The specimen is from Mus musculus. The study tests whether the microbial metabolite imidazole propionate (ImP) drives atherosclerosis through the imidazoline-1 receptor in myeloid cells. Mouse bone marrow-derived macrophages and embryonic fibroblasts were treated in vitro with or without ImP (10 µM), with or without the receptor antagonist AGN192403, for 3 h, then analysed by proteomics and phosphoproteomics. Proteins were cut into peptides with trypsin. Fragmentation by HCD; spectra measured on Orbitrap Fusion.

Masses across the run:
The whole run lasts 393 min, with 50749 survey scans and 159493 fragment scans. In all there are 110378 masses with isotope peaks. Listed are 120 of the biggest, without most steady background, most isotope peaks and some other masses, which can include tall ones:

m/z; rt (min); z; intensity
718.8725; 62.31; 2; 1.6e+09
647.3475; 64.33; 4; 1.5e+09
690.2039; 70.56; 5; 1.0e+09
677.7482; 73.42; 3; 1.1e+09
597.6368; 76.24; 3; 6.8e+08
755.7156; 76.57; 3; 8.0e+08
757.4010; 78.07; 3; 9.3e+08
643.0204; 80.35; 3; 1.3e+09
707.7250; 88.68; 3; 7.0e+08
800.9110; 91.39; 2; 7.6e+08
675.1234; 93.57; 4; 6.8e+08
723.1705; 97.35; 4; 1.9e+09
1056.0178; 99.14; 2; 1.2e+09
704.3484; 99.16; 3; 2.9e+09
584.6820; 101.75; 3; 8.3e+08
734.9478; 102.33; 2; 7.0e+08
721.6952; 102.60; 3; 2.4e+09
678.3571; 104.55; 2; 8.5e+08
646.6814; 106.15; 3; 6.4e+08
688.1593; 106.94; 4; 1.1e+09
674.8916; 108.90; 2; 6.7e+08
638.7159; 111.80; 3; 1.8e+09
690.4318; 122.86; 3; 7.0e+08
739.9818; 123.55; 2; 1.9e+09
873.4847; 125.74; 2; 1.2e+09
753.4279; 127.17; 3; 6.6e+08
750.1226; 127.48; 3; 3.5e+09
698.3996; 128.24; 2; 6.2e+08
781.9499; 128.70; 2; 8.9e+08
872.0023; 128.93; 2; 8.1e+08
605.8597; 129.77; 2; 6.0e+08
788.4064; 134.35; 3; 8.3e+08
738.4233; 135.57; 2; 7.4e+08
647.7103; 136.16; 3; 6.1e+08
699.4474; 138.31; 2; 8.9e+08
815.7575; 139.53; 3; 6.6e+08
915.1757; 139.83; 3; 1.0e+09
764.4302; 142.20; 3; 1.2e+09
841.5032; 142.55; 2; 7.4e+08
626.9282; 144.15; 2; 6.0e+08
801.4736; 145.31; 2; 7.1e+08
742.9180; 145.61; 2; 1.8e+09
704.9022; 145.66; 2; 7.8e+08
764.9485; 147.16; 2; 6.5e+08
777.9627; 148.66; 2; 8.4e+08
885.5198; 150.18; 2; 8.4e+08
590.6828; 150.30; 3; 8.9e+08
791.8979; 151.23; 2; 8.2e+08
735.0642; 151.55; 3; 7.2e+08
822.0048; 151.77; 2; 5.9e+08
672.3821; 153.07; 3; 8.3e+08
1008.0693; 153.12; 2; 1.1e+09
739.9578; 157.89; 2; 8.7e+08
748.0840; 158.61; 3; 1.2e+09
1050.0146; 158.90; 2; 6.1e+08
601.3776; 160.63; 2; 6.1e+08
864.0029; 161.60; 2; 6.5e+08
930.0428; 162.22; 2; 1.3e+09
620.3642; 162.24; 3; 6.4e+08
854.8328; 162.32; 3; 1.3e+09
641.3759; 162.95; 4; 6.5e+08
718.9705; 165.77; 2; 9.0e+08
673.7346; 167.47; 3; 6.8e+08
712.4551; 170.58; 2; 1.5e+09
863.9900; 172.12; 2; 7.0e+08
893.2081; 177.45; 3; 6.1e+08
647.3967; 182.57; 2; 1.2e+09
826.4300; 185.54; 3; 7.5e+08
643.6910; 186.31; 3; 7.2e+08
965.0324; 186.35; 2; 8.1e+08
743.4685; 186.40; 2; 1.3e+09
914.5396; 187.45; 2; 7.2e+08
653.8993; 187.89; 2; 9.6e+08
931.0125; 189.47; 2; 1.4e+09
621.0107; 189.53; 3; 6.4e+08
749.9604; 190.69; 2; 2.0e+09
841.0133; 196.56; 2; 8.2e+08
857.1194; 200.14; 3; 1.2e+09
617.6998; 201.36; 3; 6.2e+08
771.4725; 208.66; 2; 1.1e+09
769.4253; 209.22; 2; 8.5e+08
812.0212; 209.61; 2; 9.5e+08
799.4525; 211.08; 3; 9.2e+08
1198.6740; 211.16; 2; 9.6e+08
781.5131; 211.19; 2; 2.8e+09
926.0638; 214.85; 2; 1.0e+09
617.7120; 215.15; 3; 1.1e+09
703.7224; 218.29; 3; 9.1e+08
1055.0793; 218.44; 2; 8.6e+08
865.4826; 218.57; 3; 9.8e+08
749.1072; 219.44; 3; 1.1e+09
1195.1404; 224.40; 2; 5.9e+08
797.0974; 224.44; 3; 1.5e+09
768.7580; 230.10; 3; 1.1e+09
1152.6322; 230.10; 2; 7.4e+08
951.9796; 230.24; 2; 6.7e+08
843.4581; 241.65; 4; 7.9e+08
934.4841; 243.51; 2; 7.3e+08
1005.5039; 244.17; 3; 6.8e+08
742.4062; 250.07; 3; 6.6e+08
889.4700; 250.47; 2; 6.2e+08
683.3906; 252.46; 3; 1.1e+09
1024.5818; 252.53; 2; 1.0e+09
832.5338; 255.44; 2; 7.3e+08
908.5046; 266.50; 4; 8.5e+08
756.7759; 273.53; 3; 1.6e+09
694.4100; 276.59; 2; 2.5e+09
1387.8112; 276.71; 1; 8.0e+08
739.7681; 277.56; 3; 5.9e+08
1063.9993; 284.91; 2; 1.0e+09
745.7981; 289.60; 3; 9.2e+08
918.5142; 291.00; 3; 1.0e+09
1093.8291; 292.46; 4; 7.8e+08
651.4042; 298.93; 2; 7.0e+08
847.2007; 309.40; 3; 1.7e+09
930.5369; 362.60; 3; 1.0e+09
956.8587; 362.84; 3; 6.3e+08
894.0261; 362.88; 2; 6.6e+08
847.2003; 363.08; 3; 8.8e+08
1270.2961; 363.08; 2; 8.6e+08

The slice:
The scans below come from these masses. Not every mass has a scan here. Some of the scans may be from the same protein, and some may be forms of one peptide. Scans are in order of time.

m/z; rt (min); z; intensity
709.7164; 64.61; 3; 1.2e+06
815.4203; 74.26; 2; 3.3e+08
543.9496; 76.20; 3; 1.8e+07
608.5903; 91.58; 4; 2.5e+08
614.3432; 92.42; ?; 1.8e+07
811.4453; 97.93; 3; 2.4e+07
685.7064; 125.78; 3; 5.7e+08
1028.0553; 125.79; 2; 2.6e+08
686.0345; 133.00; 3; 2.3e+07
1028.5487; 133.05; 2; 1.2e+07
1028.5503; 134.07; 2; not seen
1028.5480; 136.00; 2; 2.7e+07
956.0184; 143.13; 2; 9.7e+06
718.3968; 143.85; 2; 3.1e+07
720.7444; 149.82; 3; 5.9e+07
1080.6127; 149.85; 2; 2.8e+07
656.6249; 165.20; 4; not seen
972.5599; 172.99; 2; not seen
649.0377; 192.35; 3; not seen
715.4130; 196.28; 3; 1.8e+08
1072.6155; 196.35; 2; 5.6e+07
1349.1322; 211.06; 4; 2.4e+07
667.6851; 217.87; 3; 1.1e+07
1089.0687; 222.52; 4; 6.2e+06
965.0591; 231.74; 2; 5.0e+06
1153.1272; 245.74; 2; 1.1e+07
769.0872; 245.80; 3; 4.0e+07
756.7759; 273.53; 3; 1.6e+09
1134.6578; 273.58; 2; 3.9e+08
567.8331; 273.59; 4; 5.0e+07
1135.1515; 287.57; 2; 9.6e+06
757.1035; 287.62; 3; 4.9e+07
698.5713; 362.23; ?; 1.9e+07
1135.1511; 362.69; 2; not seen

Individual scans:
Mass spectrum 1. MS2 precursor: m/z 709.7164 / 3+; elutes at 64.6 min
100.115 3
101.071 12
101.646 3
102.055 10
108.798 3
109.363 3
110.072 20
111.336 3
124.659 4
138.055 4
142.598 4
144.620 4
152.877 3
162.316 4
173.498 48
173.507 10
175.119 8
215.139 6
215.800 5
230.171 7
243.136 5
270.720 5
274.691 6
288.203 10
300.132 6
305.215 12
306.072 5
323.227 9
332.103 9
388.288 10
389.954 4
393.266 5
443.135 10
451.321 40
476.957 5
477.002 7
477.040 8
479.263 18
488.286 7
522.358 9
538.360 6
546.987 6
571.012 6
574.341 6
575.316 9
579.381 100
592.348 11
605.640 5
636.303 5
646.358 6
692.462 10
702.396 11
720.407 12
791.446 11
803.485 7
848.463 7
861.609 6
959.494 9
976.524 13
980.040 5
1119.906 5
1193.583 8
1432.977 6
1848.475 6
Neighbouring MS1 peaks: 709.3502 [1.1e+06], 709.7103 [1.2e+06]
Peak annotations:
- 101.071: imm Q
- 102.055: a1
- 110.072: imm H
- 215.139: a2
- 243.136: b2
- 300.132: internal GNQ
- 305.215: whole tag
- 332.103: internal C[Carbamidomethyl]GN
- 451.321: y1
- 479.263: b4
- 522.358: y2
- 574.341: b5-H2O
- 579.381: y3
- 592.348: b5
- 692.462: y4
- 702.396: b6-H2O
- 720.407: b6
- 791.446: b7
- 848.463: b8
- 959.494: b9-NH3
- 976.524: b9
- 1193.583: b11
Ranked matches: {"EIVHIQAGQC[Carbamidomethyl]GNQIGAK[TMTpro]": "about even, 50%", "EIVHLQAGQC[Carbamidomethyl]GNQIGAK[TMTpro]": "about even, 50%"}
Protein: Tubulin beta-5 chain (Tubb5, P99024) (or a close relative)

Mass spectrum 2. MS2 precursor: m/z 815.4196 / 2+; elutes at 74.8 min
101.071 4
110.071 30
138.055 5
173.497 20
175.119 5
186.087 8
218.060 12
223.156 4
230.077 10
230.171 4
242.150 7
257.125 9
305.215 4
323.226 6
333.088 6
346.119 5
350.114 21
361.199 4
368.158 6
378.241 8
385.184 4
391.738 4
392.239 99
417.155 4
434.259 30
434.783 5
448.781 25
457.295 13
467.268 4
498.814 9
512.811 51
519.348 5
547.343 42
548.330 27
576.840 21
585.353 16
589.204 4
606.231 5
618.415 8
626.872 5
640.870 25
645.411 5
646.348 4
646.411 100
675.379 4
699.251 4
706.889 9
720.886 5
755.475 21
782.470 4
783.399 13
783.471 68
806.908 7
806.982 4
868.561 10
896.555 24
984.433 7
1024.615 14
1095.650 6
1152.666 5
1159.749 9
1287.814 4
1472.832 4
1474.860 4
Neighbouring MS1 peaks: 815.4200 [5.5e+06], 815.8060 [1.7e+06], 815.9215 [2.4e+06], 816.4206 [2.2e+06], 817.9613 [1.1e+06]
Peak annotations:
- 101.071: imm Q
- 110.071: imm H
- 186.087: internal GQ
- 218.060: internal C[Carbamidomethyl]G
- 242.150: internal IQ
- 257.125: internal QAG
- 305.215: whole tag
- 333.088: y3-NH3
- 346.119: internal GQC[Carbamidomethyl]
- 350.114: y3
- 385.184: internal QAGQ
- 417.155: internal AGQC[Carbamidomethyl]
- 434.259: b1
- 512.811: b6++
- 519.348: a2
- 547.343: b2
- 548.330: b7++
- 576.840: b8++
- 589.204: y6-NH3
- 606.231: y6
- 618.415: a3
- 640.870: b9++
- 646.411: b3
- 720.886: b10++
- 755.475: a4
- 783.471: b4
- 806.908: parent-NH3++
- 868.561: a5
- 896.555: b5
- 984.433: y9
- 1024.615: b6
- 1095.650: b7
- 1152.666: b8
Ranked matches: {"[TMTpro]-EIVHIQAGQC[Carbamidomethyl]GN": "about even, 50%", "[TMTpro]-EIVHLQAGQC[Carbamidomethyl]GN": "about even, 50%"}
Protein: Tubulin beta-5 chain (Tubb5, P99024) (or a close relative)

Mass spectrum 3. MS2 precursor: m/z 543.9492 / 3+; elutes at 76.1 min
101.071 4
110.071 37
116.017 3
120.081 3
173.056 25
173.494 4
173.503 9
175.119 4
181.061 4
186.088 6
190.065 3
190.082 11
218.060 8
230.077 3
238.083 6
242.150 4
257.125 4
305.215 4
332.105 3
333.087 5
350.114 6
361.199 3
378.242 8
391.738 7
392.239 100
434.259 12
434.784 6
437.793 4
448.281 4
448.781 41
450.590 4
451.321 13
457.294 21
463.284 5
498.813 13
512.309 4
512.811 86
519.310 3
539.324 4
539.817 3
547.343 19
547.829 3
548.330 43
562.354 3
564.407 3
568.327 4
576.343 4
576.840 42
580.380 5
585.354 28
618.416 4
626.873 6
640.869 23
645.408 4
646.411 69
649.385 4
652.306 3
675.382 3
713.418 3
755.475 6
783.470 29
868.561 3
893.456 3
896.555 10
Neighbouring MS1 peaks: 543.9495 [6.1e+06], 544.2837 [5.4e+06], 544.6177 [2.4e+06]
Peak annotations:
- 101.071: imm Q
- 110.071: imm H
- 173.056: y2-NH3
- 186.088: internal GQ
- 190.065: internal C[Carbamidomethyl]G-CO
- 190.082: y2
- 218.060: internal C[Carbamidomethyl]G
- 242.150: internal IQ
- 257.125: internal QAG
- 305.215: whole tag
- 332.105: y3-H2O
- 333.087: y3-NH3
- 350.114: y3
- 392.239: b4++
- 434.259: b1
- 448.781: b5++
- 512.811: b6++
- 539.324: b7-H2O++
- 539.817: b7-NH3++
- 547.343: b2
- 548.330: b7++
- 568.327: b8-NH3++
- 576.840: b8++
- 618.416: a3
- 640.869: b9++
- 646.411: b3
- 755.475: a4
- 783.470: b4
- 868.561: a5
- 896.555: b5
Ranked matches: {"[TMTpro]-EIVHIQAGQC[Carbamidomethyl]GN": "about even, 50%", "[TMTpro]-EIVHLQAGQC[Carbamidomethyl]GN": "about even, 50%"}
Protein: Tubulin beta-5 chain (Tubb5, P99024) (or a close relative)

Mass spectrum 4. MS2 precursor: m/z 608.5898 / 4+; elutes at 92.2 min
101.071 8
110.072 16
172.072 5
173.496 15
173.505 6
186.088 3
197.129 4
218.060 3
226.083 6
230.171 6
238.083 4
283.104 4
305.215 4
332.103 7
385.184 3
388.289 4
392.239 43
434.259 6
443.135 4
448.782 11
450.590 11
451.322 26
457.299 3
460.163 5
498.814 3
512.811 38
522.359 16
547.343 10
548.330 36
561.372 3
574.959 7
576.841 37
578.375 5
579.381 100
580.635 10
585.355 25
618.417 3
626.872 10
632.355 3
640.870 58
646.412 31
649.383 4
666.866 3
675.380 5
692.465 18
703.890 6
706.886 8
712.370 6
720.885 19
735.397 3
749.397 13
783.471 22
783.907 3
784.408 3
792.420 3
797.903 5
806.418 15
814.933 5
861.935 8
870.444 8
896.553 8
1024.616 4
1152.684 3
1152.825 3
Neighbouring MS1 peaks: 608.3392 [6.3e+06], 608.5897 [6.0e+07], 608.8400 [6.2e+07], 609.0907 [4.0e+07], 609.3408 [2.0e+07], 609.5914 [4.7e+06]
Peak annotations:
- 101.071: imm Q
- 110.072: imm H
- 172.072: internal GN
- 186.088: internal GQ
- 218.060: internal C[Carbamidomethyl]G
- 305.215: whole tag
- 332.103: internal C[Carbamidomethyl]GN
- 385.184: internal QAGQ
- 392.239: b4++
- 434.259: b1
- 448.782: b5++
- 451.322: y1
- 460.163: internal QC[Carbamidomethyl]GN
- 512.811: b6++
- 522.359: y2
- 547.343: b2
- 548.330: b7++
- 561.372: y3-H2O
- 576.841: b8++
- 579.381: y3
- 618.417: a3
- 632.355: b9-NH3++
- 640.870: b9++
- 646.412: b3
- 692.465: y4
- 712.370: b10-NH3++
- 720.885: b10++
- 749.397: b11++
- 783.471: b4
- 797.903: b12-NH3++
- 806.418: b12++
- 861.935: b13-NH3++
- 870.444: b13++
- 896.553: b5
- 1024.616: b6
- 1152.684: b8
Ranked matches: {"[TMTpro]-EIVHIQAGQC[Carbamidomethyl]GNQIGAK[TMTpro]": "about even, 50%", "[TMTpro]-EIVHLQAGQC[Carbamidomethyl]GNQIGAK[TMTpro]": "about even, 50%"}
Protein: Tubulin beta-5 chain (Tubb5, P99024) (or a close relative)

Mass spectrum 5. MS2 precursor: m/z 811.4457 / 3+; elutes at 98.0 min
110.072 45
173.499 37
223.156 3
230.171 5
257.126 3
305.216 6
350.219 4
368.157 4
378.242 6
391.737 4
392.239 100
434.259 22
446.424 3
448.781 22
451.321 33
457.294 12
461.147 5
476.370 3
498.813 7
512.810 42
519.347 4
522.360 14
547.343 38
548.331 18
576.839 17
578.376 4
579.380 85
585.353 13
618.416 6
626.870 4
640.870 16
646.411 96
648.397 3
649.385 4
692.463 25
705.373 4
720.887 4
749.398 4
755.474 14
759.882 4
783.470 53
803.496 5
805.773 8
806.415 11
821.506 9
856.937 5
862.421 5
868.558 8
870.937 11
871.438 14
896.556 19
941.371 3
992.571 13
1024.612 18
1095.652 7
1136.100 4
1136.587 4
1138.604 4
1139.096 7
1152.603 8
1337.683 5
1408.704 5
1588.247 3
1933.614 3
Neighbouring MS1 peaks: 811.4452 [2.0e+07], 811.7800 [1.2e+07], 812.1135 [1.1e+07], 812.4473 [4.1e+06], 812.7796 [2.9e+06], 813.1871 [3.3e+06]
Peak annotations:
- 110.072: imm H
- 257.126: internal QAG
- 305.216: whole tag
- 350.219: internal IVH
- 392.239: b4++
- 434.259: b1
- 448.781: b5++
- 451.321: y1
- 461.147: internal C[Carbamidomethyl]GNQ[Deamidated]
- 512.810: b6++
- 519.347: a2
- 522.360: y2
- 547.343: b2
- 548.331: b7++
- 576.839: b8++
- 579.380: y3
- 618.416: a3
- 640.870: b9++
- 646.411: b3
- 692.463: y4
- 720.887: b10++
- 749.398: b11++
- 755.474: a4
- 783.470: b4
- 805.773: parent-NH3+++
- 806.415: b12++
- 821.506: y5
- 862.421: b13-NH3++
- 868.558: a5
- 870.937: b13++
- 871.438: b13++ iso1
- 896.556: b5
- 992.571: y7
- 1024.612: b6
- 1095.652: b7
- 1152.603: y8
- 1337.683: y10
Ranked matches: {"[TMTpro]-EIVHIQAGQC[Carbamidomethyl]GNQ[Deamidated]IGAK[TMTpro]": "about even, 50%", "[TMTpro]-EIVHLQAGQC[Carbamidomethyl]GNQ[Deamidated]IGAK[TMTpro]": "about even, 50%"}
Protein: Tubulin beta-5 chain (Tubb5, P99024) (or a close relative)

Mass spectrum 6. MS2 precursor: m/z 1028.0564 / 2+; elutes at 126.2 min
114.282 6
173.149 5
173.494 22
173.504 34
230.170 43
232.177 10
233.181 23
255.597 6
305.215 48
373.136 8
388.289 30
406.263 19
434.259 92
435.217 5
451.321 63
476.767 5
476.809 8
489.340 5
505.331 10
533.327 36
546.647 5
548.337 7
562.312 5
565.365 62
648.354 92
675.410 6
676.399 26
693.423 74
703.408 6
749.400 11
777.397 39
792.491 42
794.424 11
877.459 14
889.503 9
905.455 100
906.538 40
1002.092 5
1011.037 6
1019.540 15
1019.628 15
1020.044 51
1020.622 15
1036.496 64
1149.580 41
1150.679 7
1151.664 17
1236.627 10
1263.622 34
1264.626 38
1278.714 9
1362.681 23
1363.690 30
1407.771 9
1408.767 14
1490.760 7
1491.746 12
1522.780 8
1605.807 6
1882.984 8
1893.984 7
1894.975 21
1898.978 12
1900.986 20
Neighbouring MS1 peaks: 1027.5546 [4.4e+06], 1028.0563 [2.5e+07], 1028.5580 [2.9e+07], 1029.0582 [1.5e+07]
Peak annotations:
- 305.215: whole tag
- 373.136: internal DEQ
- 406.263: a1
- 434.259: b1
- 451.321: y1
- 505.331: a2
- 533.327: b2
- 548.337: y2-NH3
- 565.365: y2
- 648.354: b3
- 675.410: y3-H2O
- 676.399: y3-NH3
- 693.423: y3
- 749.400: a4
- 777.397: b4
- 792.491: y4
- 877.459: a5
- 889.503: y5-NH3
- 905.455: b5
- 906.538: y5
- 1019.540: parent-NH3++
- 1019.628: y6
- 1020.622: y6 iso1
- 1036.496: b6
- 1149.580: b7
- 1263.622: b8
- 1264.626: b8 iso1
- 1278.714: y8
- 1362.681: b9
- 1363.690: b9 iso1
- 1407.771: y9
- 1408.767: y9 iso1
- 1490.760: b10
- 1522.780: y10
Ranked matches: {"[TMTpro]-EVDEQMLNVQNK[TMTpro]": "almost certain, 99%"}
Protein: Tubulin beta-5 chain (Tubb5, P99024) (or a close relative)

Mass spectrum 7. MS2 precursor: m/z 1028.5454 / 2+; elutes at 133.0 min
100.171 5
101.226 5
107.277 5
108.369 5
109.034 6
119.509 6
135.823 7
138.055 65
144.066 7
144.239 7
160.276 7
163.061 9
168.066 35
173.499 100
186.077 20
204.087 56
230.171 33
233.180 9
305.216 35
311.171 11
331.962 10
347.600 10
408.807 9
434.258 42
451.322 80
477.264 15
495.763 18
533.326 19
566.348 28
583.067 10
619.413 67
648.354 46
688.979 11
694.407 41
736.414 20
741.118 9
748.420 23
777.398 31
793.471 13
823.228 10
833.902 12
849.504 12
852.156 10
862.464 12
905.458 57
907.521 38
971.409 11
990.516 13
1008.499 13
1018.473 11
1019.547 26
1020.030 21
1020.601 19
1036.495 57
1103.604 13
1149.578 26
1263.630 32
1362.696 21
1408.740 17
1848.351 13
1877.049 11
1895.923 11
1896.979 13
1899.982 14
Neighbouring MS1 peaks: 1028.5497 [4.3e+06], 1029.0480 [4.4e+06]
Against scan 6, the neutral mass is about 0.98 Da heavier. Shared peaks include that scan's b3, b4, b5, b6, b7, b8, b9 and y1. Shifted by that mass: scan 6's y2 to 566.348, y3 to 694.407, y4 to 793.471, y5 to 907.521, y6 to 1020.601.
Peak annotations:
- 305.216: whole tag
- 434.258: b1
- 451.322: y1
- 533.326: b2
- 566.348: y2
- 648.354: b3
- 694.407: y3
- 777.398: b4
- 793.471: y4
- 905.458: b5
- 907.521: y5
- 1008.499: a6
- 1019.547: parent-H2O++
- 1020.030: parent-NH3++
- 1020.601: y6
- 1036.495: b6
- 1149.578: b7
- 1263.630: b8
- 1362.696: b9
- 1408.740: y9
Ranked matches: {"[TMTpro]-EVDEQMLNVQN[Deamidated]K[TMTpro]": "almost certain, 99%"}
Protein: Tubulin beta-5 chain (Tubb5, P99024) (or a close relative)

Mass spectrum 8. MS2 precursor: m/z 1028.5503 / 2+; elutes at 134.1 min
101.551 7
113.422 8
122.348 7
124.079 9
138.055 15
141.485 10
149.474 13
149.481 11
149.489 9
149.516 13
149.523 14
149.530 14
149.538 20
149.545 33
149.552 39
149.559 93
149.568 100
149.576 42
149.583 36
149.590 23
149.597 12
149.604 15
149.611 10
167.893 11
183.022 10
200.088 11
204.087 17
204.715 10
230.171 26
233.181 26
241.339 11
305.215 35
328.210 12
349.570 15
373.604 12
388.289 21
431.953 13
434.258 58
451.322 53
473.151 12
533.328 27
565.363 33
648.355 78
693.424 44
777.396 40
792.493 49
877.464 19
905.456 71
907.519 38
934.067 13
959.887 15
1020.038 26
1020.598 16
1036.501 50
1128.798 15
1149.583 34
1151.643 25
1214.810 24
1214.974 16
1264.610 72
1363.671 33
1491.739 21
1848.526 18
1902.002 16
The same precursor as scan 7. A modification may sit on another residue here, which would move the fragments between the two sites. The peaks in common include scan 7's b3, b4, b5, b6, b7, y1, y5 and y6.
Peak annotations:
- 305.215: whole tag
- 434.258: b1
- 451.322: y1
- 533.328: b2
- 565.363: y2
- 648.355: b3
- 693.424: y3
- 777.396: b4
- 792.493: y4
- 877.464: a5
- 905.456: b5
- 907.519: y5
- 1020.038: parent-NH3++
- 1020.598: y6
- 1036.501: b6
- 1149.583: b7
- 1151.643: y7
- 1264.610: b8
- 1363.671: b9
- 1491.739: b10
Ranked matches: {"[TMTpro]-EVDEQMLN[Deamidated]VQNK[TMTpro]": "almost certain, 99%"}
Protein: Tubulin beta-5 chain (Tubb5, P99024) (or a close relative)

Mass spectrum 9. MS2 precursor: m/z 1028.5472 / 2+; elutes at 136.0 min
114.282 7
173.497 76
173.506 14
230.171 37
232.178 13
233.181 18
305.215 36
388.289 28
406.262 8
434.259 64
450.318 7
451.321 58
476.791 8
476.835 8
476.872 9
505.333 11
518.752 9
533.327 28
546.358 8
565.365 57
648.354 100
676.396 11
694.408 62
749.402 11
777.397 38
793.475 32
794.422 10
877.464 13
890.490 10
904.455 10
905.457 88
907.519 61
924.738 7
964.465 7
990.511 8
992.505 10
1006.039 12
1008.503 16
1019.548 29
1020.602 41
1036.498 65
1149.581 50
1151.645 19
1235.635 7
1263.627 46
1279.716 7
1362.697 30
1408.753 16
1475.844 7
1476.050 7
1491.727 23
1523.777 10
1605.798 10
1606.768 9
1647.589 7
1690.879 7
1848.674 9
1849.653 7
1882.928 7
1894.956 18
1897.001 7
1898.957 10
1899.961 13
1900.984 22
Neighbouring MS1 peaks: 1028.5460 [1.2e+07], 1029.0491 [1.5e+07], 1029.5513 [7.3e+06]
The same precursor as scan 7, but 3 min later. A modification may sit on another residue here, which would move the fragments between the two sites. The peaks in common include scan 7's b8, b9, y1, y3, y4, y5, y6 and y9.
Peak annotations:
- 305.215: whole tag
- 406.262: a1
- 434.259: b1
- 451.321: y1
- 505.333: a2
- 533.327: b2
- 565.365: y2
- 648.354: b3
- 676.396: y3-H2O
- 694.408: y3
- 749.402: a4
- 777.397: b4
- 793.475: y4
- 877.464: a5
- 890.490: y5-NH3
- 905.457: b5
- 907.519: y5
- 1008.503: a6
- 1019.548: parent-H2O++
- 1020.602: y6
- 1036.498: b6
- 1149.581: b7
- 1151.645: y7
- 1235.635: a8
- 1263.627: b8
- 1279.716: y8
- 1362.697: b9
- 1408.753: y9
- 1491.727: b10
- 1523.777: y10
Ranked matches: {"[TMTpro]-EVDEQMLNVQ[Deamidated]NK[TMTpro]": "almost certain, 99%"}
Protein: Tubulin beta-5 chain (Tubb5, P99024) (or a close relative)

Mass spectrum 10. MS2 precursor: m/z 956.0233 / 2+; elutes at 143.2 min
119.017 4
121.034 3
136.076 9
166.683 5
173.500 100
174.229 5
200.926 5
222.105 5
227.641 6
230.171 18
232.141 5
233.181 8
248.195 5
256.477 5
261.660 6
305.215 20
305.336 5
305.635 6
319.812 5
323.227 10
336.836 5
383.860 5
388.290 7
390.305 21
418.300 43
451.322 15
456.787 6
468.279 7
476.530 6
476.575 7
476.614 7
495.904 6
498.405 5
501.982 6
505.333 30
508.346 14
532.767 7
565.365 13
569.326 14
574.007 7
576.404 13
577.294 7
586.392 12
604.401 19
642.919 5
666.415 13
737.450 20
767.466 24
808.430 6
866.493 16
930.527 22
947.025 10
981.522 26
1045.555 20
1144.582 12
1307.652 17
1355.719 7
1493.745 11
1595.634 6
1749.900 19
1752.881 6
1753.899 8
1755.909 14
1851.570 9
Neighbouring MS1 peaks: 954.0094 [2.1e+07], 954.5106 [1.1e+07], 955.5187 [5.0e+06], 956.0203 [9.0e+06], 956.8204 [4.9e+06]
Peak annotations:
- 136.076: imm Y
- 305.215: whole tag
- 390.305: a1
- 418.300: b1
- 451.322: y1
- 505.333: b2
- 508.346: y2
- 565.365: y3
- 576.404: a3
- 586.392: b3-H2O
- 604.401: b3
- 666.415: y4
- 737.450: y5
- 767.466: b4
- 866.493: y6
- 930.527: b5
- 947.025: parent-H2O++
- 981.522: y7
- 1045.555: b6
- 1144.582: y8
- 1307.652: y9
- 1493.745: y11
Ranked matches: {"[TMTpro]-ISVYYN[Deamidated]EATGGK[TMTpro]": "almost certain, 99%"}
Protein: Tubulin beta-5 chain (Tubb5, P99024)

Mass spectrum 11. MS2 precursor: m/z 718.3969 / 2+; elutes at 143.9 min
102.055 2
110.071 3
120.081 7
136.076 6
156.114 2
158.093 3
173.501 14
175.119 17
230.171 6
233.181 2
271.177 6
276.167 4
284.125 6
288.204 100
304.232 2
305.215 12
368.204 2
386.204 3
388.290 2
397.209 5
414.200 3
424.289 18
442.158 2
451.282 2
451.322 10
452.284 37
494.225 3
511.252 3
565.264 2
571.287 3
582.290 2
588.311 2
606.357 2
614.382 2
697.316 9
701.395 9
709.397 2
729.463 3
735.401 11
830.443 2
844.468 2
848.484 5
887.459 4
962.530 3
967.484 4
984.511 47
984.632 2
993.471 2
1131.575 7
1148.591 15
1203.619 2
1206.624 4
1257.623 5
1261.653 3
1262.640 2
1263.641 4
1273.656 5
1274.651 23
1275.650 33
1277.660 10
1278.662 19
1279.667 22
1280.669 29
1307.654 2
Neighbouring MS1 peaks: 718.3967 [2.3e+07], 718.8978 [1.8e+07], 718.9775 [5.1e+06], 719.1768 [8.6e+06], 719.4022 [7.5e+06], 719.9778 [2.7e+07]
Peak annotations:
- 120.081: imm F
- 158.093: y1-NH3
- 175.119: y1
- 271.177: y2-NH3
- 284.125: internal PGQ[Deamidated]
- 288.204: y2
- 305.215: whole tag
- 386.204: y3-NH3
- 397.209: internal PGQ[Deamidated]L
- 414.200: internal GQ[Deamidated]LN
- 424.289: a1
- 452.284: b1
- 511.252: internal PGQ[Deamidated]LN
- 571.287: y5-NH3
- 582.290: internal PGQ[Deamidated]LNA
- 588.311: y5
- 606.357: b3
- 701.395: y6
- 709.397: parent-H2O++
- 735.401: b4
- 830.443: y7
- 848.484: b5
- 887.459: y8
- 962.530: b6
- 967.484: y9-NH3
- 984.511: y9
- 1131.575: b8-NH3
- 1148.591: b8
Ranked matches: {"[TMTpro]-FPGQ[Deamidated]LNADLR": "almost certain, 99%"}
Protein: Tubulin beta-5 chain (Tubb5, P99024) (or a close relative)

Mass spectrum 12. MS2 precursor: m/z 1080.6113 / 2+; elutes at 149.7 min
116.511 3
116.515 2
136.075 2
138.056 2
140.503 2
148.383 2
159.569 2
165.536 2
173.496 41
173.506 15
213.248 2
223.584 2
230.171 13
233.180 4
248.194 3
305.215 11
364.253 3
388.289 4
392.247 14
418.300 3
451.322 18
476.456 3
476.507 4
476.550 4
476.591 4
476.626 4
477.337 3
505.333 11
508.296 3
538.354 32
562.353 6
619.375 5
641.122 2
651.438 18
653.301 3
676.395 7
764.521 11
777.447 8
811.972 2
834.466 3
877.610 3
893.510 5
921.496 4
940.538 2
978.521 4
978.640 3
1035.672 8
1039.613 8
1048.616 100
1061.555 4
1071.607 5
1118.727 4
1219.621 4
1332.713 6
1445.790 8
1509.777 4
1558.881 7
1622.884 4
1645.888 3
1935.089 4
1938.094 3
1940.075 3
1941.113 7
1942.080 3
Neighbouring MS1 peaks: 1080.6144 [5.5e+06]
Peak annotations:
- 305.215: whole tag
- 364.253: a1
- 392.247: b1
- 451.322: y1
- 477.337: a2
- 505.333: b2
- 538.354: y2
- 562.353: b3
- 619.375: b4
- 651.438: y3
- 676.395: b5
- 764.521: y4
- 777.447: b6
- 834.466: b7
- 877.610: y5
- 921.496: b8
- 978.521: b9
- 1035.672: y7
- 1048.616: parent-CH4SO++
- 1061.555: b10-CH4SO
- 1071.607: parent-H2O++
- 1219.621: b12-CH4SO
- 1332.713: b13-CH4SO
- 1445.790: b14-CH4SO
- 1509.777: b14
- 1558.881: b15-CH4SO
- 1622.884: b15
Ranked matches: {"[TMTpro]-SLGGGTGSGM[Oxidation]GTLLISK[TMTpro]": "almost certain, 99%"}
Protein: Tubulin beta-5 chain (Tubb5, P99024) (or a close relative)

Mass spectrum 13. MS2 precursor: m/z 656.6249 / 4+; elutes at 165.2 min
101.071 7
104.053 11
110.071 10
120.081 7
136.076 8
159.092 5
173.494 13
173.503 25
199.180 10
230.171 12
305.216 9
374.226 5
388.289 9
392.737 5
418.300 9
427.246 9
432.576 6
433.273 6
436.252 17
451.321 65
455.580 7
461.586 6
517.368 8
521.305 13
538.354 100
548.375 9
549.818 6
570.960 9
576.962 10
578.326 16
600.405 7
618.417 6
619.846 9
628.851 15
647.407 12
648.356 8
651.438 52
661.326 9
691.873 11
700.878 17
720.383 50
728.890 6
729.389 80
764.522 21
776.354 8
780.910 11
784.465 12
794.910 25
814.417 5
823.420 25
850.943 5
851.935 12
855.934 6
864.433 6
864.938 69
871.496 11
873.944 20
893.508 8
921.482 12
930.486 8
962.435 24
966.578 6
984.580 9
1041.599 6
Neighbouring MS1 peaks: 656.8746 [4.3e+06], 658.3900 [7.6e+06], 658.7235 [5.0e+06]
Compared with scan 12, the neutral mass is about 463.26 Da heavier. Shared peaks include scan 12's y1, y2, y3 and y4.
Peak annotations:
- 101.071: imm Q
- 104.053: imm M
- 110.071: imm H
- 305.216: whole tag
- 392.737: b4++
- 427.246: b5-H2O++
- 433.273: b1
- 436.252: b5++
- 451.321: y1
- 521.305: b7++
- 538.354: y2
- 549.818: b8++
- 578.326: b9++
- 619.846: b10-H2O++
- 628.851: b10++
- 647.407: b3
- 648.356: b11-H2O++
- 651.438: y3
- 691.873: b12-H2O++
- 700.878: b12++
- 720.383: b13-H2O++
- 729.389: b13++
- 764.522: y4
- 784.465: b4
- 794.910: b14++
- 814.417: b15-H2O++
- 823.420: b15++
- 864.938: b16-H2O++
- 871.496: b5
- 873.944: b16++
- 921.482: b17-H2O++
- 930.486: b17++
- 966.578: b6-H2O
- 984.580: b6
- 1041.599: b7
Ranked matches: {"[TMTpro]-QLTHSLGGGTGSGMGTLLISK[TMTpro]": "almost certain, 99%"}
Protein: Tubulin beta-5 chain (Tubb5, P99024) (or a close relative)

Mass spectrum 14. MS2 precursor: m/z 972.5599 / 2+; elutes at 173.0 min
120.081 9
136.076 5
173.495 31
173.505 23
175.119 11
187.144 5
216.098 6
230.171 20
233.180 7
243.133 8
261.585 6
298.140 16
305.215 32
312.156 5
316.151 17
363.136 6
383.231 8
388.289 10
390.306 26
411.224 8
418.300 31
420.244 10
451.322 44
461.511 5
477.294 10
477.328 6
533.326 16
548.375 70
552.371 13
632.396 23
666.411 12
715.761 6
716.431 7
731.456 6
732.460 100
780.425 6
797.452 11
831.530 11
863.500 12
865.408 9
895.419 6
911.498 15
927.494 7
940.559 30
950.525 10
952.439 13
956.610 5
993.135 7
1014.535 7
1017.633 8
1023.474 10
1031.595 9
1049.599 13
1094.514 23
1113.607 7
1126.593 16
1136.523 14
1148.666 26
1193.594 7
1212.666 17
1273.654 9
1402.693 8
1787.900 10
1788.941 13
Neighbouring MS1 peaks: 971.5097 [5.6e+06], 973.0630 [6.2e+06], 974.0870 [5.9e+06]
Peak annotations:
- 120.081: imm F
- 305.215: whole tag
- 363.136: internal M[Oxidation]NT
- 383.231: internal SVVP
- 390.306: a1
- 418.300: b1
- 451.322: y1
- 548.375: y2
- 716.431: b4-CH4SO
- 732.460: y4
- 780.425: b4
- 831.530: y5
- 863.500: b5-CH4SO
- 927.494: b5
- 940.559: parent-CH4SO++
- 950.525: b6-CH4SO
- 1014.535: b6
- 1017.633: y7
- 1049.599: b7-CH4SO
- 1113.607: b7
- 1148.666: b8-CH4SO
- 1212.666: b8
Ranked matches: {"[TMTpro]-IM[Oxidation]NTFSVVPSPK[TMTpro]": "almost certain, 99%"}
Protein: Tubulin beta-5 chain (Tubb5, P99024) (or a close relative)

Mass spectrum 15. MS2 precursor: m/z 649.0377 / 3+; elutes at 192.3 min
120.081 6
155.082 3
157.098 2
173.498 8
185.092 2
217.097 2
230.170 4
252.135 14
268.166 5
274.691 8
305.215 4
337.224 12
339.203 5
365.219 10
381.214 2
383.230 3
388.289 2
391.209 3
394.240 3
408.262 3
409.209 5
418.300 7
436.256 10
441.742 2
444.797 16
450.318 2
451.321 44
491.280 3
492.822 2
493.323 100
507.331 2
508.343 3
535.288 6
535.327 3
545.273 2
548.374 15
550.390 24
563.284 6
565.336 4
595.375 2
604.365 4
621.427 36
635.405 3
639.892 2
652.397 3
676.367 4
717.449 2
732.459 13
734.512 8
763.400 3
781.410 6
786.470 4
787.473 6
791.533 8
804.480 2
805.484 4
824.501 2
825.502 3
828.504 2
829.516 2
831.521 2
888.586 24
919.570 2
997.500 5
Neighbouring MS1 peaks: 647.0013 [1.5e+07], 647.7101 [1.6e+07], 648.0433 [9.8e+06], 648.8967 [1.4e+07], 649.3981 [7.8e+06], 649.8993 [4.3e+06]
Relative to scan 14, the neutral mass is about 0.99 Da heavier. Shared peaks include that scan's b1, y1, y2, y4 and y5. Shifted by that mass: that scan's b4 to 781.410.
Peak annotations:
- 120.081: imm F
- 274.691: y2++
- 305.215: whole tag
- 381.214: internal VPSP
- 383.230: internal SVVP
- 418.300: b1
- 451.321: y1
- 548.374: y2
- 565.336: b2
- 635.405: y3
- 732.459: y4
- 763.400: b4-H2O
- 781.410: b4
- 831.521: y5
- 997.500: b6-H2O
Ranked matches: {"[TMTpro]-IM[Oxidation]N[Deamidated]TFSVVPSPK[TMTpro]": "highly likely, 95%"}
Protein: Tubulin beta-5 chain (Tubb5, P99024) (or a close relative)

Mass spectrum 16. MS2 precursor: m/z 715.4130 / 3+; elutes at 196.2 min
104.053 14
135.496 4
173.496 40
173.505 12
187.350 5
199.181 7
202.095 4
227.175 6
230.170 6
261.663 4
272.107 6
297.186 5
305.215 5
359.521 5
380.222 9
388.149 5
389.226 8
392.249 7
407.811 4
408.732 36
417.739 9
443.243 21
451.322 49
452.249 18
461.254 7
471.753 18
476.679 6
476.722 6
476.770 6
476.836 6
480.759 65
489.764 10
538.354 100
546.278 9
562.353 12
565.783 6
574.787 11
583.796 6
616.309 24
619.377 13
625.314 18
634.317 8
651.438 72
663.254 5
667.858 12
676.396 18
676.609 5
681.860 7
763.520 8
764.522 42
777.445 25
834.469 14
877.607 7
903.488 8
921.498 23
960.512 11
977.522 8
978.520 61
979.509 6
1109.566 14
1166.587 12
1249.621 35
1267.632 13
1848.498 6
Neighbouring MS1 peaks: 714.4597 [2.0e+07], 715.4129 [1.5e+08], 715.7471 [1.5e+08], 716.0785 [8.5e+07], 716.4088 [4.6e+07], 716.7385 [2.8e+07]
Relative to scan 12, the neutral mass is about 15.99 Da lighter. The peaks in common include that scan's b7, b8, b9, y1, y2, y3, y4 and y5.
Peak annotations:
- 104.053: imm M
- 199.181: internal LL-CO
- 227.175: internal LL
- 305.215: whole tag
- 392.249: b1
- 451.322: y1
- 538.354: y2
- 562.353: b3
- 619.377: b4
- 651.438: y3
- 676.396: b5
- 764.522: y4
- 777.445: b6
- 834.469: b7
- 877.607: y5
- 903.488: b8-H2O
- 921.498: b8
- 960.512: b9-H2O
- 978.520: b9
- 1109.566: b10
- 1166.587: b11
- 1249.621: b12-H2O
- 1267.632: b12
Ranked matches: {"[TMTpro]-SLGGGTGSGMGTLLISK[TMTpro]": "almost certain, 99%"}
Protein: Tubulin beta-5 chain (Tubb5, P99024) (or a close relative)

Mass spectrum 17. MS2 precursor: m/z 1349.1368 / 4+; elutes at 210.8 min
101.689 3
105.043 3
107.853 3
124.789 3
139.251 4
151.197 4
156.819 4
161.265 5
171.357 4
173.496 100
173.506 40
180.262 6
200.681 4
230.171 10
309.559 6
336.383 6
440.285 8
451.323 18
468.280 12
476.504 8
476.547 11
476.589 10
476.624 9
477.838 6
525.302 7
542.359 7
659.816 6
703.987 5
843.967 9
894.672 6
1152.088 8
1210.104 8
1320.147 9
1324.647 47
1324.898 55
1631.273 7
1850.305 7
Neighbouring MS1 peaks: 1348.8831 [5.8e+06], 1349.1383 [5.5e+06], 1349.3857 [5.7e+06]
Peak annotations: none made
Ranked matches: unknown

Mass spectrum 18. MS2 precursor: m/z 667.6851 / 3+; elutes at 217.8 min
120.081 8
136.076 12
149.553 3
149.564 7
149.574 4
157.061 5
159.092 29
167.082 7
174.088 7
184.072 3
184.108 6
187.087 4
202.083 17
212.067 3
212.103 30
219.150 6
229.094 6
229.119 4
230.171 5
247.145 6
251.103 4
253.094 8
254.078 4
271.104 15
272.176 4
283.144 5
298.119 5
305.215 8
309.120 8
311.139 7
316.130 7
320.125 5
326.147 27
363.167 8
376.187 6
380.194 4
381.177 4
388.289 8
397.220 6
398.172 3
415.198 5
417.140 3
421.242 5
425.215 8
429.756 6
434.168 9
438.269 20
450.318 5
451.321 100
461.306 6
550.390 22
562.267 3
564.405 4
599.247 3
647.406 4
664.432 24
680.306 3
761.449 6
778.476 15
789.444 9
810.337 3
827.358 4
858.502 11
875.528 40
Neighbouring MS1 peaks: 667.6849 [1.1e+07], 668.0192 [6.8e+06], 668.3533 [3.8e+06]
Peak annotations:
- 120.081: imm F
- 136.076: imm Y
- 159.092: imm W
- 174.088: a2
- 184.072: b2-H2O
- 184.108: internal PN-CO
- 202.083: b2
- 212.103: internal PN
- 219.150: internal FV-CO
- 229.094: internal NN
- 229.119: internal VE
- 247.145: internal FV
- 251.103: internal SY
- 271.104: b3-H2O
- 283.144: internal YF-CO
- 298.119: internal EW-H2O
- 305.215: whole tag
- 311.139: internal YF
- 316.130: internal EW
- 326.147: internal PNN
- 376.187: internal FVE
- 398.172: internal SYF
- 415.198: internal VEW
- 425.215: internal PNNV
- 429.756: y5-NH3++
- 434.168: b4-H2O
- 438.269: y5++
- 451.321: y1
- 550.390: y2
- 562.267: internal FVEW
- 599.247: b5
- 647.406: y3-NH3
- 664.432: y3
- 680.306: b6-H2O
- 761.449: y4-NH3
- 778.476: y4
- 810.337: b7-NH3
- 827.358: b7
- 858.502: y5-NH3
- 875.528: y5
Ranked matches: {"NSSYFVEWIPNNVK[TMTpro]": "almost certain, 99%"}
Protein: Tubulin beta-5 chain (Tubb5, P99024) (or a close relative)

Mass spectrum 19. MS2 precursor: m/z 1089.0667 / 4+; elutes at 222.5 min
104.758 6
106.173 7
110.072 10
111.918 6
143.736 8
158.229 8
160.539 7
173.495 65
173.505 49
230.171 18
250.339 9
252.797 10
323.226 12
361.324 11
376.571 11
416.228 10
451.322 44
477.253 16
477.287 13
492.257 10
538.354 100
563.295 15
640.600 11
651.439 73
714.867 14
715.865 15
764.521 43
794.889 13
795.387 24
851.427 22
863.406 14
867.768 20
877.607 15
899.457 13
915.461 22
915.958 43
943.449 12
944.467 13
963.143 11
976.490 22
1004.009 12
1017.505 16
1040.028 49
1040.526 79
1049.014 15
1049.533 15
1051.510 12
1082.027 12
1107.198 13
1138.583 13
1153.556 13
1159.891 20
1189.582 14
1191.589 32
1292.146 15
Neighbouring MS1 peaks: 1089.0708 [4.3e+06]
Peak annotations:
- 110.072: imm H
- 451.322: y1
- 538.354: y2
- 651.439: y3
- 714.867: b7++
- 764.521: y4
- 794.889: b8++
- 795.387: b8++ iso1
- 851.427: b9++
- 877.607: y5
- 915.461: b10++
- 915.958: b10++ iso1
- 1017.505: b12++
- 1292.146: b17-NH3++
Ranked matches: {"[TMTpro]-K[TMTpro]EAESC[Carbamidomethyl]DC[Carbamidomethyl]LQGFQLTHSLGGGTGSGMGTLLISK[TMTpro] selected as M+1": "about even, 40%", "[TMTpro]-K[TMTpro]EAESC[Carbamidomethyl]DC[Carbamidomethyl]LQGFQ[Deamidated]LTHSLGGGTGSGMGTLLISK[TMTpro]": "less likely, 30%", "[TMTpro]-K[TMTpro]EAESC[Carbamidomethyl]DC[Carbamidomethyl]LQ[Deamidated]GFQLTHSLGGGTGSGMGTLLISK[TMTpro]": "less likely, 15%"}
Protein: Tubulin beta-5 chain (Tubb5, P99024) (or a close relative)

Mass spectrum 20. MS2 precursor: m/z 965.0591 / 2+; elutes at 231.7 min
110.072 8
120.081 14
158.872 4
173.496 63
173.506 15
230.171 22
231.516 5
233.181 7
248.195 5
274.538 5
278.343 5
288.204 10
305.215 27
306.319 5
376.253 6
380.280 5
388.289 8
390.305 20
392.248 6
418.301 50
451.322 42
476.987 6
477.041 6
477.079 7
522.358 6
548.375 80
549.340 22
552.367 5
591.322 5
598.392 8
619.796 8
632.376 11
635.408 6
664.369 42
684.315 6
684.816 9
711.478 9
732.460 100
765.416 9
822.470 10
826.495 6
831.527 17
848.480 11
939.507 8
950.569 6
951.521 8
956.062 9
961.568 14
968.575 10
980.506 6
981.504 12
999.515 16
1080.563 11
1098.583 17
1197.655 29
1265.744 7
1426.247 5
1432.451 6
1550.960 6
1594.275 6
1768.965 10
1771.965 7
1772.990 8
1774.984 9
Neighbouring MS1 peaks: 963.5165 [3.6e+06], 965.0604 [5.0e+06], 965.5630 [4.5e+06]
Compared with scan 15, the neutral mass is about 15.99 Da lighter. The peaks in common include scan 15's b1, y1, y2, y3, y4 and y5. Shifted by that mass: that scan's b2 to 549.340, b4 to 765.416.
Peak annotations:
- 120.081: imm F
- 305.215: whole tag
- 390.305: a1
- 418.301: b1
- 451.322: y1
- 548.375: y2
- 549.340: b2
- 635.408: y3
- 664.369: b3
- 732.460: y4
- 765.416: b4
- 831.527: y5
- 981.504: b6-H2O
- 999.515: b6
- 1098.583: b7
- 1197.655: b8
- 1265.744: y9
Ranked matches: {"[TMTpro]-IMN[Deamidated]TFSVVPSPK[TMTpro]": "almost certain, 99%"}
Protein: Tubulin beta-5 chain (Tubb5, P99024) (or a close relative)

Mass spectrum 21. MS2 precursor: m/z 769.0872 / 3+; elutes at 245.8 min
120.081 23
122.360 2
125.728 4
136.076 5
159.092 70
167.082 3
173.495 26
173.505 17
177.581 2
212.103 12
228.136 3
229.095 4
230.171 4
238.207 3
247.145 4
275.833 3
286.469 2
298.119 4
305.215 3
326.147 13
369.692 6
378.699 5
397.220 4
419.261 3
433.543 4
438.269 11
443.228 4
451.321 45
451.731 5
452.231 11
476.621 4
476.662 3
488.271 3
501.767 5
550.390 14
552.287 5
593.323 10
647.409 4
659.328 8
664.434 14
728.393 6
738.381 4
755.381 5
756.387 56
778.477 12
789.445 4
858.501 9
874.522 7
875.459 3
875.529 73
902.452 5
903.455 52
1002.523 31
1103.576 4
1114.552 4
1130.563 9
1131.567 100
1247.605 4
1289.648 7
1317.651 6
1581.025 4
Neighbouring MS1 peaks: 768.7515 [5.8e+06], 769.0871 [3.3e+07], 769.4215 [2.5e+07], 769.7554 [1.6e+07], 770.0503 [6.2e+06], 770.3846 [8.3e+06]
Compared with scan 18, the neutral mass is about 304.21 Da heavier. Recurring here: scan 18's y1, y2, y3, y4, y5 and y5++. Shifted by that mass: scan 18's b5 to 903.455, b7 to 1131.567.
Peak annotations:
- 120.081: imm F
- 136.076: imm Y
- 159.092: imm W
- 212.103: internal PN
- 229.095: internal NN
- 247.145: internal FV
- 305.215: whole tag
- 326.147: internal PNN
- 419.261: b1
- 438.269: y5++
- 451.321: y1
- 550.390: y2
- 593.323: b3
- 647.409: y3-NH3
- 664.434: y3
- 728.393: a4
- 738.381: b4-H2O
- 756.387: b4
- 778.477: y4
- 858.501: y5-NH3
- 875.459: a5
- 875.529: y5
- 903.455: b5
- 1002.523: b6
- 1103.576: a7
- 1131.567: b7
- 1289.648: a8
- 1317.651: b8
Ranked matches: {"[TMTpro]-NSSYFVEWIPNNVK[TMTpro]": "almost certain, 99%"}
Protein: Tubulin beta-5 chain (Tubb5, P99024) (or a close relative)

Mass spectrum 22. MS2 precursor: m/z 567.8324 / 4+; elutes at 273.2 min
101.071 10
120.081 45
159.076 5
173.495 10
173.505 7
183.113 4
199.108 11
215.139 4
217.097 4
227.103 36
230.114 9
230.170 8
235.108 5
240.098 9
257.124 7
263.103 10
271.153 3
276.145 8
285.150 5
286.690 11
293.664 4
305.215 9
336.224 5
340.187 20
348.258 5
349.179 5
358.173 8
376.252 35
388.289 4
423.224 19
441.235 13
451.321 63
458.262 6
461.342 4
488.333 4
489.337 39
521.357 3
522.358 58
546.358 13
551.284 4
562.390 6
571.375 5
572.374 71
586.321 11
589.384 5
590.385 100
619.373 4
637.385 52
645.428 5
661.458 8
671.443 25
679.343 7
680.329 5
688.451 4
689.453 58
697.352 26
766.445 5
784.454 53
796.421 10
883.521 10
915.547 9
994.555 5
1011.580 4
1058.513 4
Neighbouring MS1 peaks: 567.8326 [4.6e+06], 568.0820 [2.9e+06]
Peak annotations:
- 101.071: imm Q
- 120.081: imm F
- 199.108: internal PE-CO
- 215.139: internal LT
- 227.103: internal PE
- 230.114: internal TQ
- 235.108: internal FD-CO
- 257.124: internal QQ
- 263.103: internal FD
- 305.215: whole tag
- 340.187: internal PEL
- 348.258: a1
- 358.173: internal TQQ
- 376.252: b1
- 441.235: internal PELT
- 451.321: y1
- 461.342: a2
- 489.337: b2
- 522.358: y2
- 562.390: a3
- 572.374: b3-H2O
- 590.385: b3
- 619.373: y3-H2O
- 637.385: y3
- 661.458: a4
- 671.443: b4-H2O
- 689.453: b4
- 697.352: internal PELTQQ
- 766.445: y4-H2O
- 784.454: y4
- 883.521: y5
- 915.547: b6
- 994.555: y6-NH3
- 1011.580: y6
Ranked matches: {"[TMTpro]-ALTVPELTQQVFDAK[TMTpro]": "almost certain, 99%"}
Protein: Tubulin beta-5 chain (Tubb5, P99024)

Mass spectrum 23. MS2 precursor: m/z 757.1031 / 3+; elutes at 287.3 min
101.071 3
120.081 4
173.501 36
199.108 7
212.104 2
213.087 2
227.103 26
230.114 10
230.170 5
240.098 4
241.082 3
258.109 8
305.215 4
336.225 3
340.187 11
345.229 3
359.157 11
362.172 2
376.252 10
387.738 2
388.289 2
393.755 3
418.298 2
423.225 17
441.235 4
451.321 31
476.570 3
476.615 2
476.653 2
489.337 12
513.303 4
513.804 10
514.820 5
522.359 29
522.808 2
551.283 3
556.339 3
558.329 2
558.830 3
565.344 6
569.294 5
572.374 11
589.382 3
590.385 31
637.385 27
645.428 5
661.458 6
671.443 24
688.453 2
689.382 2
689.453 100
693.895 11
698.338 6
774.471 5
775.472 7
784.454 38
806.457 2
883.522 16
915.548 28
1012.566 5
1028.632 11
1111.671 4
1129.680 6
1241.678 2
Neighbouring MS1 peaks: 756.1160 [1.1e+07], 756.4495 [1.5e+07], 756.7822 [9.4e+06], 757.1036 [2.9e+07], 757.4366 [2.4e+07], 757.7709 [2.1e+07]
Compared with scan 22, this peptide measures about 0.99 Da heavier. Recurring here: that scan's b3, b4, b6, y1, y2, y3, y4 and y5. Shifted by that mass: scan 22's y6 to 1012.566.
Peak annotations:
- 101.071: imm Q
- 120.081: imm F
- 199.108: internal PE-CO
- 212.104: internal TQ-H2O
- 227.103: internal PE
- 230.114: internal TQ
- 258.109: internal QQ[Deamidated]
- 305.215: whole tag
- 340.187: internal PEL
- 359.157: internal TQQ[Deamidated]
- 362.172: internal VFD
- 376.252: b1
- 441.235: internal PELT
- 451.321: y1
- 489.337: b2
- 522.359: y2
- 569.294: internal PELTQ
- 572.374: b3-H2O
- 590.385: b3
- 637.385: y3
- 661.458: a4
- 671.443: b4-H2O
- 689.453: b4
- 698.338: internal PELTQQ[Deamidated]
- 784.454: y4
- 883.522: y5
- 915.548: b6
- 1012.566: y6
- 1028.632: b7
- 1111.671: b8-H2O
- 1129.680: b8
- 1241.678: y8
Ranked matches: {"[TMTpro]-ALTVPELTQQ[Deamidated]VFDAK[TMTpro]": "highly likely, 95%"}
Protein: Tubulin beta-5 chain (Tubb5, P99024)

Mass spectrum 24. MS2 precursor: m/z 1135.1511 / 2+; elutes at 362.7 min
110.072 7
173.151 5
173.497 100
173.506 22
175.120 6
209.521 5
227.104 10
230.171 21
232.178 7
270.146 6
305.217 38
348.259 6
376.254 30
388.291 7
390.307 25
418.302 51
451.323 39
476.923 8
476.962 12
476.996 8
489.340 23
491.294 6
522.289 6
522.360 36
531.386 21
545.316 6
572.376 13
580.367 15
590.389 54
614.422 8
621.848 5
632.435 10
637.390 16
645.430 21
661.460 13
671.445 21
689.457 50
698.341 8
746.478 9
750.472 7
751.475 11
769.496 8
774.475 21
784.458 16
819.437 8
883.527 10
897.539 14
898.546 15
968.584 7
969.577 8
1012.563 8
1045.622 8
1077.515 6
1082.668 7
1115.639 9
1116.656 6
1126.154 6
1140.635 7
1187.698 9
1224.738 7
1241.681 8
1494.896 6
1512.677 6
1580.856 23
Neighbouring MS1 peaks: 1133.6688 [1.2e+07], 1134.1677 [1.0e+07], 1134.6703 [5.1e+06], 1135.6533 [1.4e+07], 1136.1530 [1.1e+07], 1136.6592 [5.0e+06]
The same neutral mass as scan 23, in a different charge state, but 75 min later. Shared peaks include scan 23's b4, y1, y2, y3, y4, y5, y6 and y8.
Peak annotations:
- 305.217: whole tag
- 348.259: a1
- 376.254: b1
- 451.323: y1
- 489.340: b2
- 522.360: y2
- 572.376: b3-H2O
- 590.389: b3
- 637.390: y3
- 661.460: a4
- 671.445: b4-H2O
- 689.457: b4
- 698.341: internal PELTQQ[Deamidated]
- 784.458: y4
- 883.527: y5
- 897.539: b6-H2O
- 898.546: b6-H2O iso1
- 1012.563: y6
- 1126.154: parent-H2O++
- 1140.635: y7
- 1241.681: y8
- 1580.856: y11
Ranked matches: {"[TMTpro]-ALTVPELTQQ[Deamidated]VFDAK[TMTpro]": "highly likely, 85%", "[TMTpro]-ALTVPELTQ[Deamidated]QVFDAK[TMTpro]": "less likely, 15%"}
Protein: Tubulin beta-5 chain (Tubb5, P99024)

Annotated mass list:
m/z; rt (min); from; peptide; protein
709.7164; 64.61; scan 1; EIVHIQAGQC[Carbamidomethyl]GNQIGAK[TMTpro] (I or L uncertain); Tubb5 (or a close relative)
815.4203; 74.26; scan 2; [TMTpro]-EIVHIQAGQC[Carbamidomethyl]GN (I or L uncertain); Tubb5 (or a close relative)
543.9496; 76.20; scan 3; [TMTpro]-EIVHIQAGQC[Carbamidomethyl]GN (I or L uncertain); Tubb5 (or a close relative)
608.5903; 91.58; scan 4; [TMTpro]-EIVHIQAGQC[Carbamidomethyl]GNQIGAK[TMTpro] (I or L uncertain); Tubb5 (or a close relative)
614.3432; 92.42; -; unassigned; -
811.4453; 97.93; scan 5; [TMTpro]-EIVHIQAGQC[Carbamidomethyl]GNQ[Deamidated]IGAK[TMTpro] (I or L uncertain); Tubb5 (or a close relative)
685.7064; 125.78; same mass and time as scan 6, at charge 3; [TMTpro]-EVDEQMLNVQNK[TMTpro]; Tubb5 (or a close relative)
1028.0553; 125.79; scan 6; [TMTpro]-EVDEQMLNVQNK[TMTpro]; Tubb5 (or a close relative)
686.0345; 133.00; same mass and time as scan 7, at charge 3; [TMTpro]-EVDEQMLNVQN[Deamidated]K[TMTpro]; Tubb5 (or a close relative)
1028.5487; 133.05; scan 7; [TMTpro]-EVDEQMLNVQN[Deamidated]K[TMTpro]; Tubb5 (or a close relative)
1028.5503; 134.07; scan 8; [TMTpro]-EVDEQMLN[Deamidated]VQNK[TMTpro]; Tubb5 (or a close relative)
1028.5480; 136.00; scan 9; [TMTpro]-EVDEQMLNVQ[Deamidated]NK[TMTpro]; Tubb5 (or a close relative)
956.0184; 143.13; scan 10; [TMTpro]-ISVYYN[Deamidated]EATGGK[TMTpro]; Tubb5
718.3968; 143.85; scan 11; [TMTpro]-FPGQ[Deamidated]LNADLR; Tubb5 (or a close relative)
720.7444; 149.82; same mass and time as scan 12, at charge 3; [TMTpro]-SLGGGTGSGM[Oxidation]GTLLISK[TMTpro]; Tubb5 (or a close relative)
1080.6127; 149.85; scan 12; [TMTpro]-SLGGGTGSGM[Oxidation]GTLLISK[TMTpro]; Tubb5 (or a close relative)
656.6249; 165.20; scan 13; [TMTpro]-QLTHSLGGGTGSGMGTLLISK[TMTpro]; Tubb5 (or a close relative)
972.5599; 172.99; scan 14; [TMTpro]-IM[Oxidation]NTFSVVPSPK[TMTpro]; Tubb5 (or a close relative)
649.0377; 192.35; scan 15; [TMTpro]-IM[Oxidation]N[Deamidated]TFSVVPSPK[TMTpro]; Tubb5 (or a close relative)
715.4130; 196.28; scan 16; [TMTpro]-SLGGGTGSGMGTLLISK[TMTpro]; Tubb5 (or a close relative)
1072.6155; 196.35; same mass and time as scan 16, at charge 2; [TMTpro]-SLGGGTGSGMGTLLISK[TMTpro]; Tubb5 (or a close relative)
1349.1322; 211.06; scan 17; unassigned; -
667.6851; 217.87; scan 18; NSSYFVEWIPNNVK[TMTpro]; Tubb5 (or a close relative)
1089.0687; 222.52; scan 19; [TMTpro]-K[TMTpro]EAESC[Carbamidomethyl]DC[Carbamidomethyl]LQGFQLTHSLGGGTGSGMGTLLISK[TMTpro] selected as M+1 (modification uncertain); Tubb5 (or a close relative)
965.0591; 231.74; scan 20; [TMTpro]-IMN[Deamidated]TFSVVPSPK[TMTpro]; Tubb5 (or a close relative)
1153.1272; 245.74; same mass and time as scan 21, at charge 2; [TMTpro]-NSSYFVEWIPNNVK[TMTpro]; Tubb5 (or a close relative)
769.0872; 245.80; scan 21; [TMTpro]-NSSYFVEWIPNNVK[TMTpro]; Tubb5 (or a close relative)
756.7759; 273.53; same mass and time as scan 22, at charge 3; [TMTpro]-ALTVPELTQQVFDAK[TMTpro]; Tubb5
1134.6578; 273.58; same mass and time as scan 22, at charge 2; [TMTpro]-ALTVPELTQQVFDAK[TMTpro]; Tubb5
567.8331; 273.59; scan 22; [TMTpro]-ALTVPELTQQVFDAK[TMTpro]; Tubb5
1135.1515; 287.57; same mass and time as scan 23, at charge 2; [TMTpro]-ALTVPELTQQ[Deamidated]VFDAK[TMTpro]; Tubb5
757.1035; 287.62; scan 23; [TMTpro]-ALTVPELTQQ[Deamidated]VFDAK[TMTpro]; Tubb5
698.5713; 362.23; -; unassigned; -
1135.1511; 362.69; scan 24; [TMTpro]-ALTVPELTQQ[Deamidated]VFDAK[TMTpro] (site uncertain); Tubb5

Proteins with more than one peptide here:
- Scans 1, 2, 3, 4, 5, 6, 7, 8, 9, 10, 11, 12, 13, 14, 15, 16, 18, 19, 20, 21, 22, 23 and 24: 11 peptides of Tubulin beta-5 chain (Tubb5, P99024). These scans cover residues 3-19, 47-58, 122-154, 163-174, 242-251, 283-297 and 325-350 of its 444 residues. 9 of the peptides could also come from a close relative.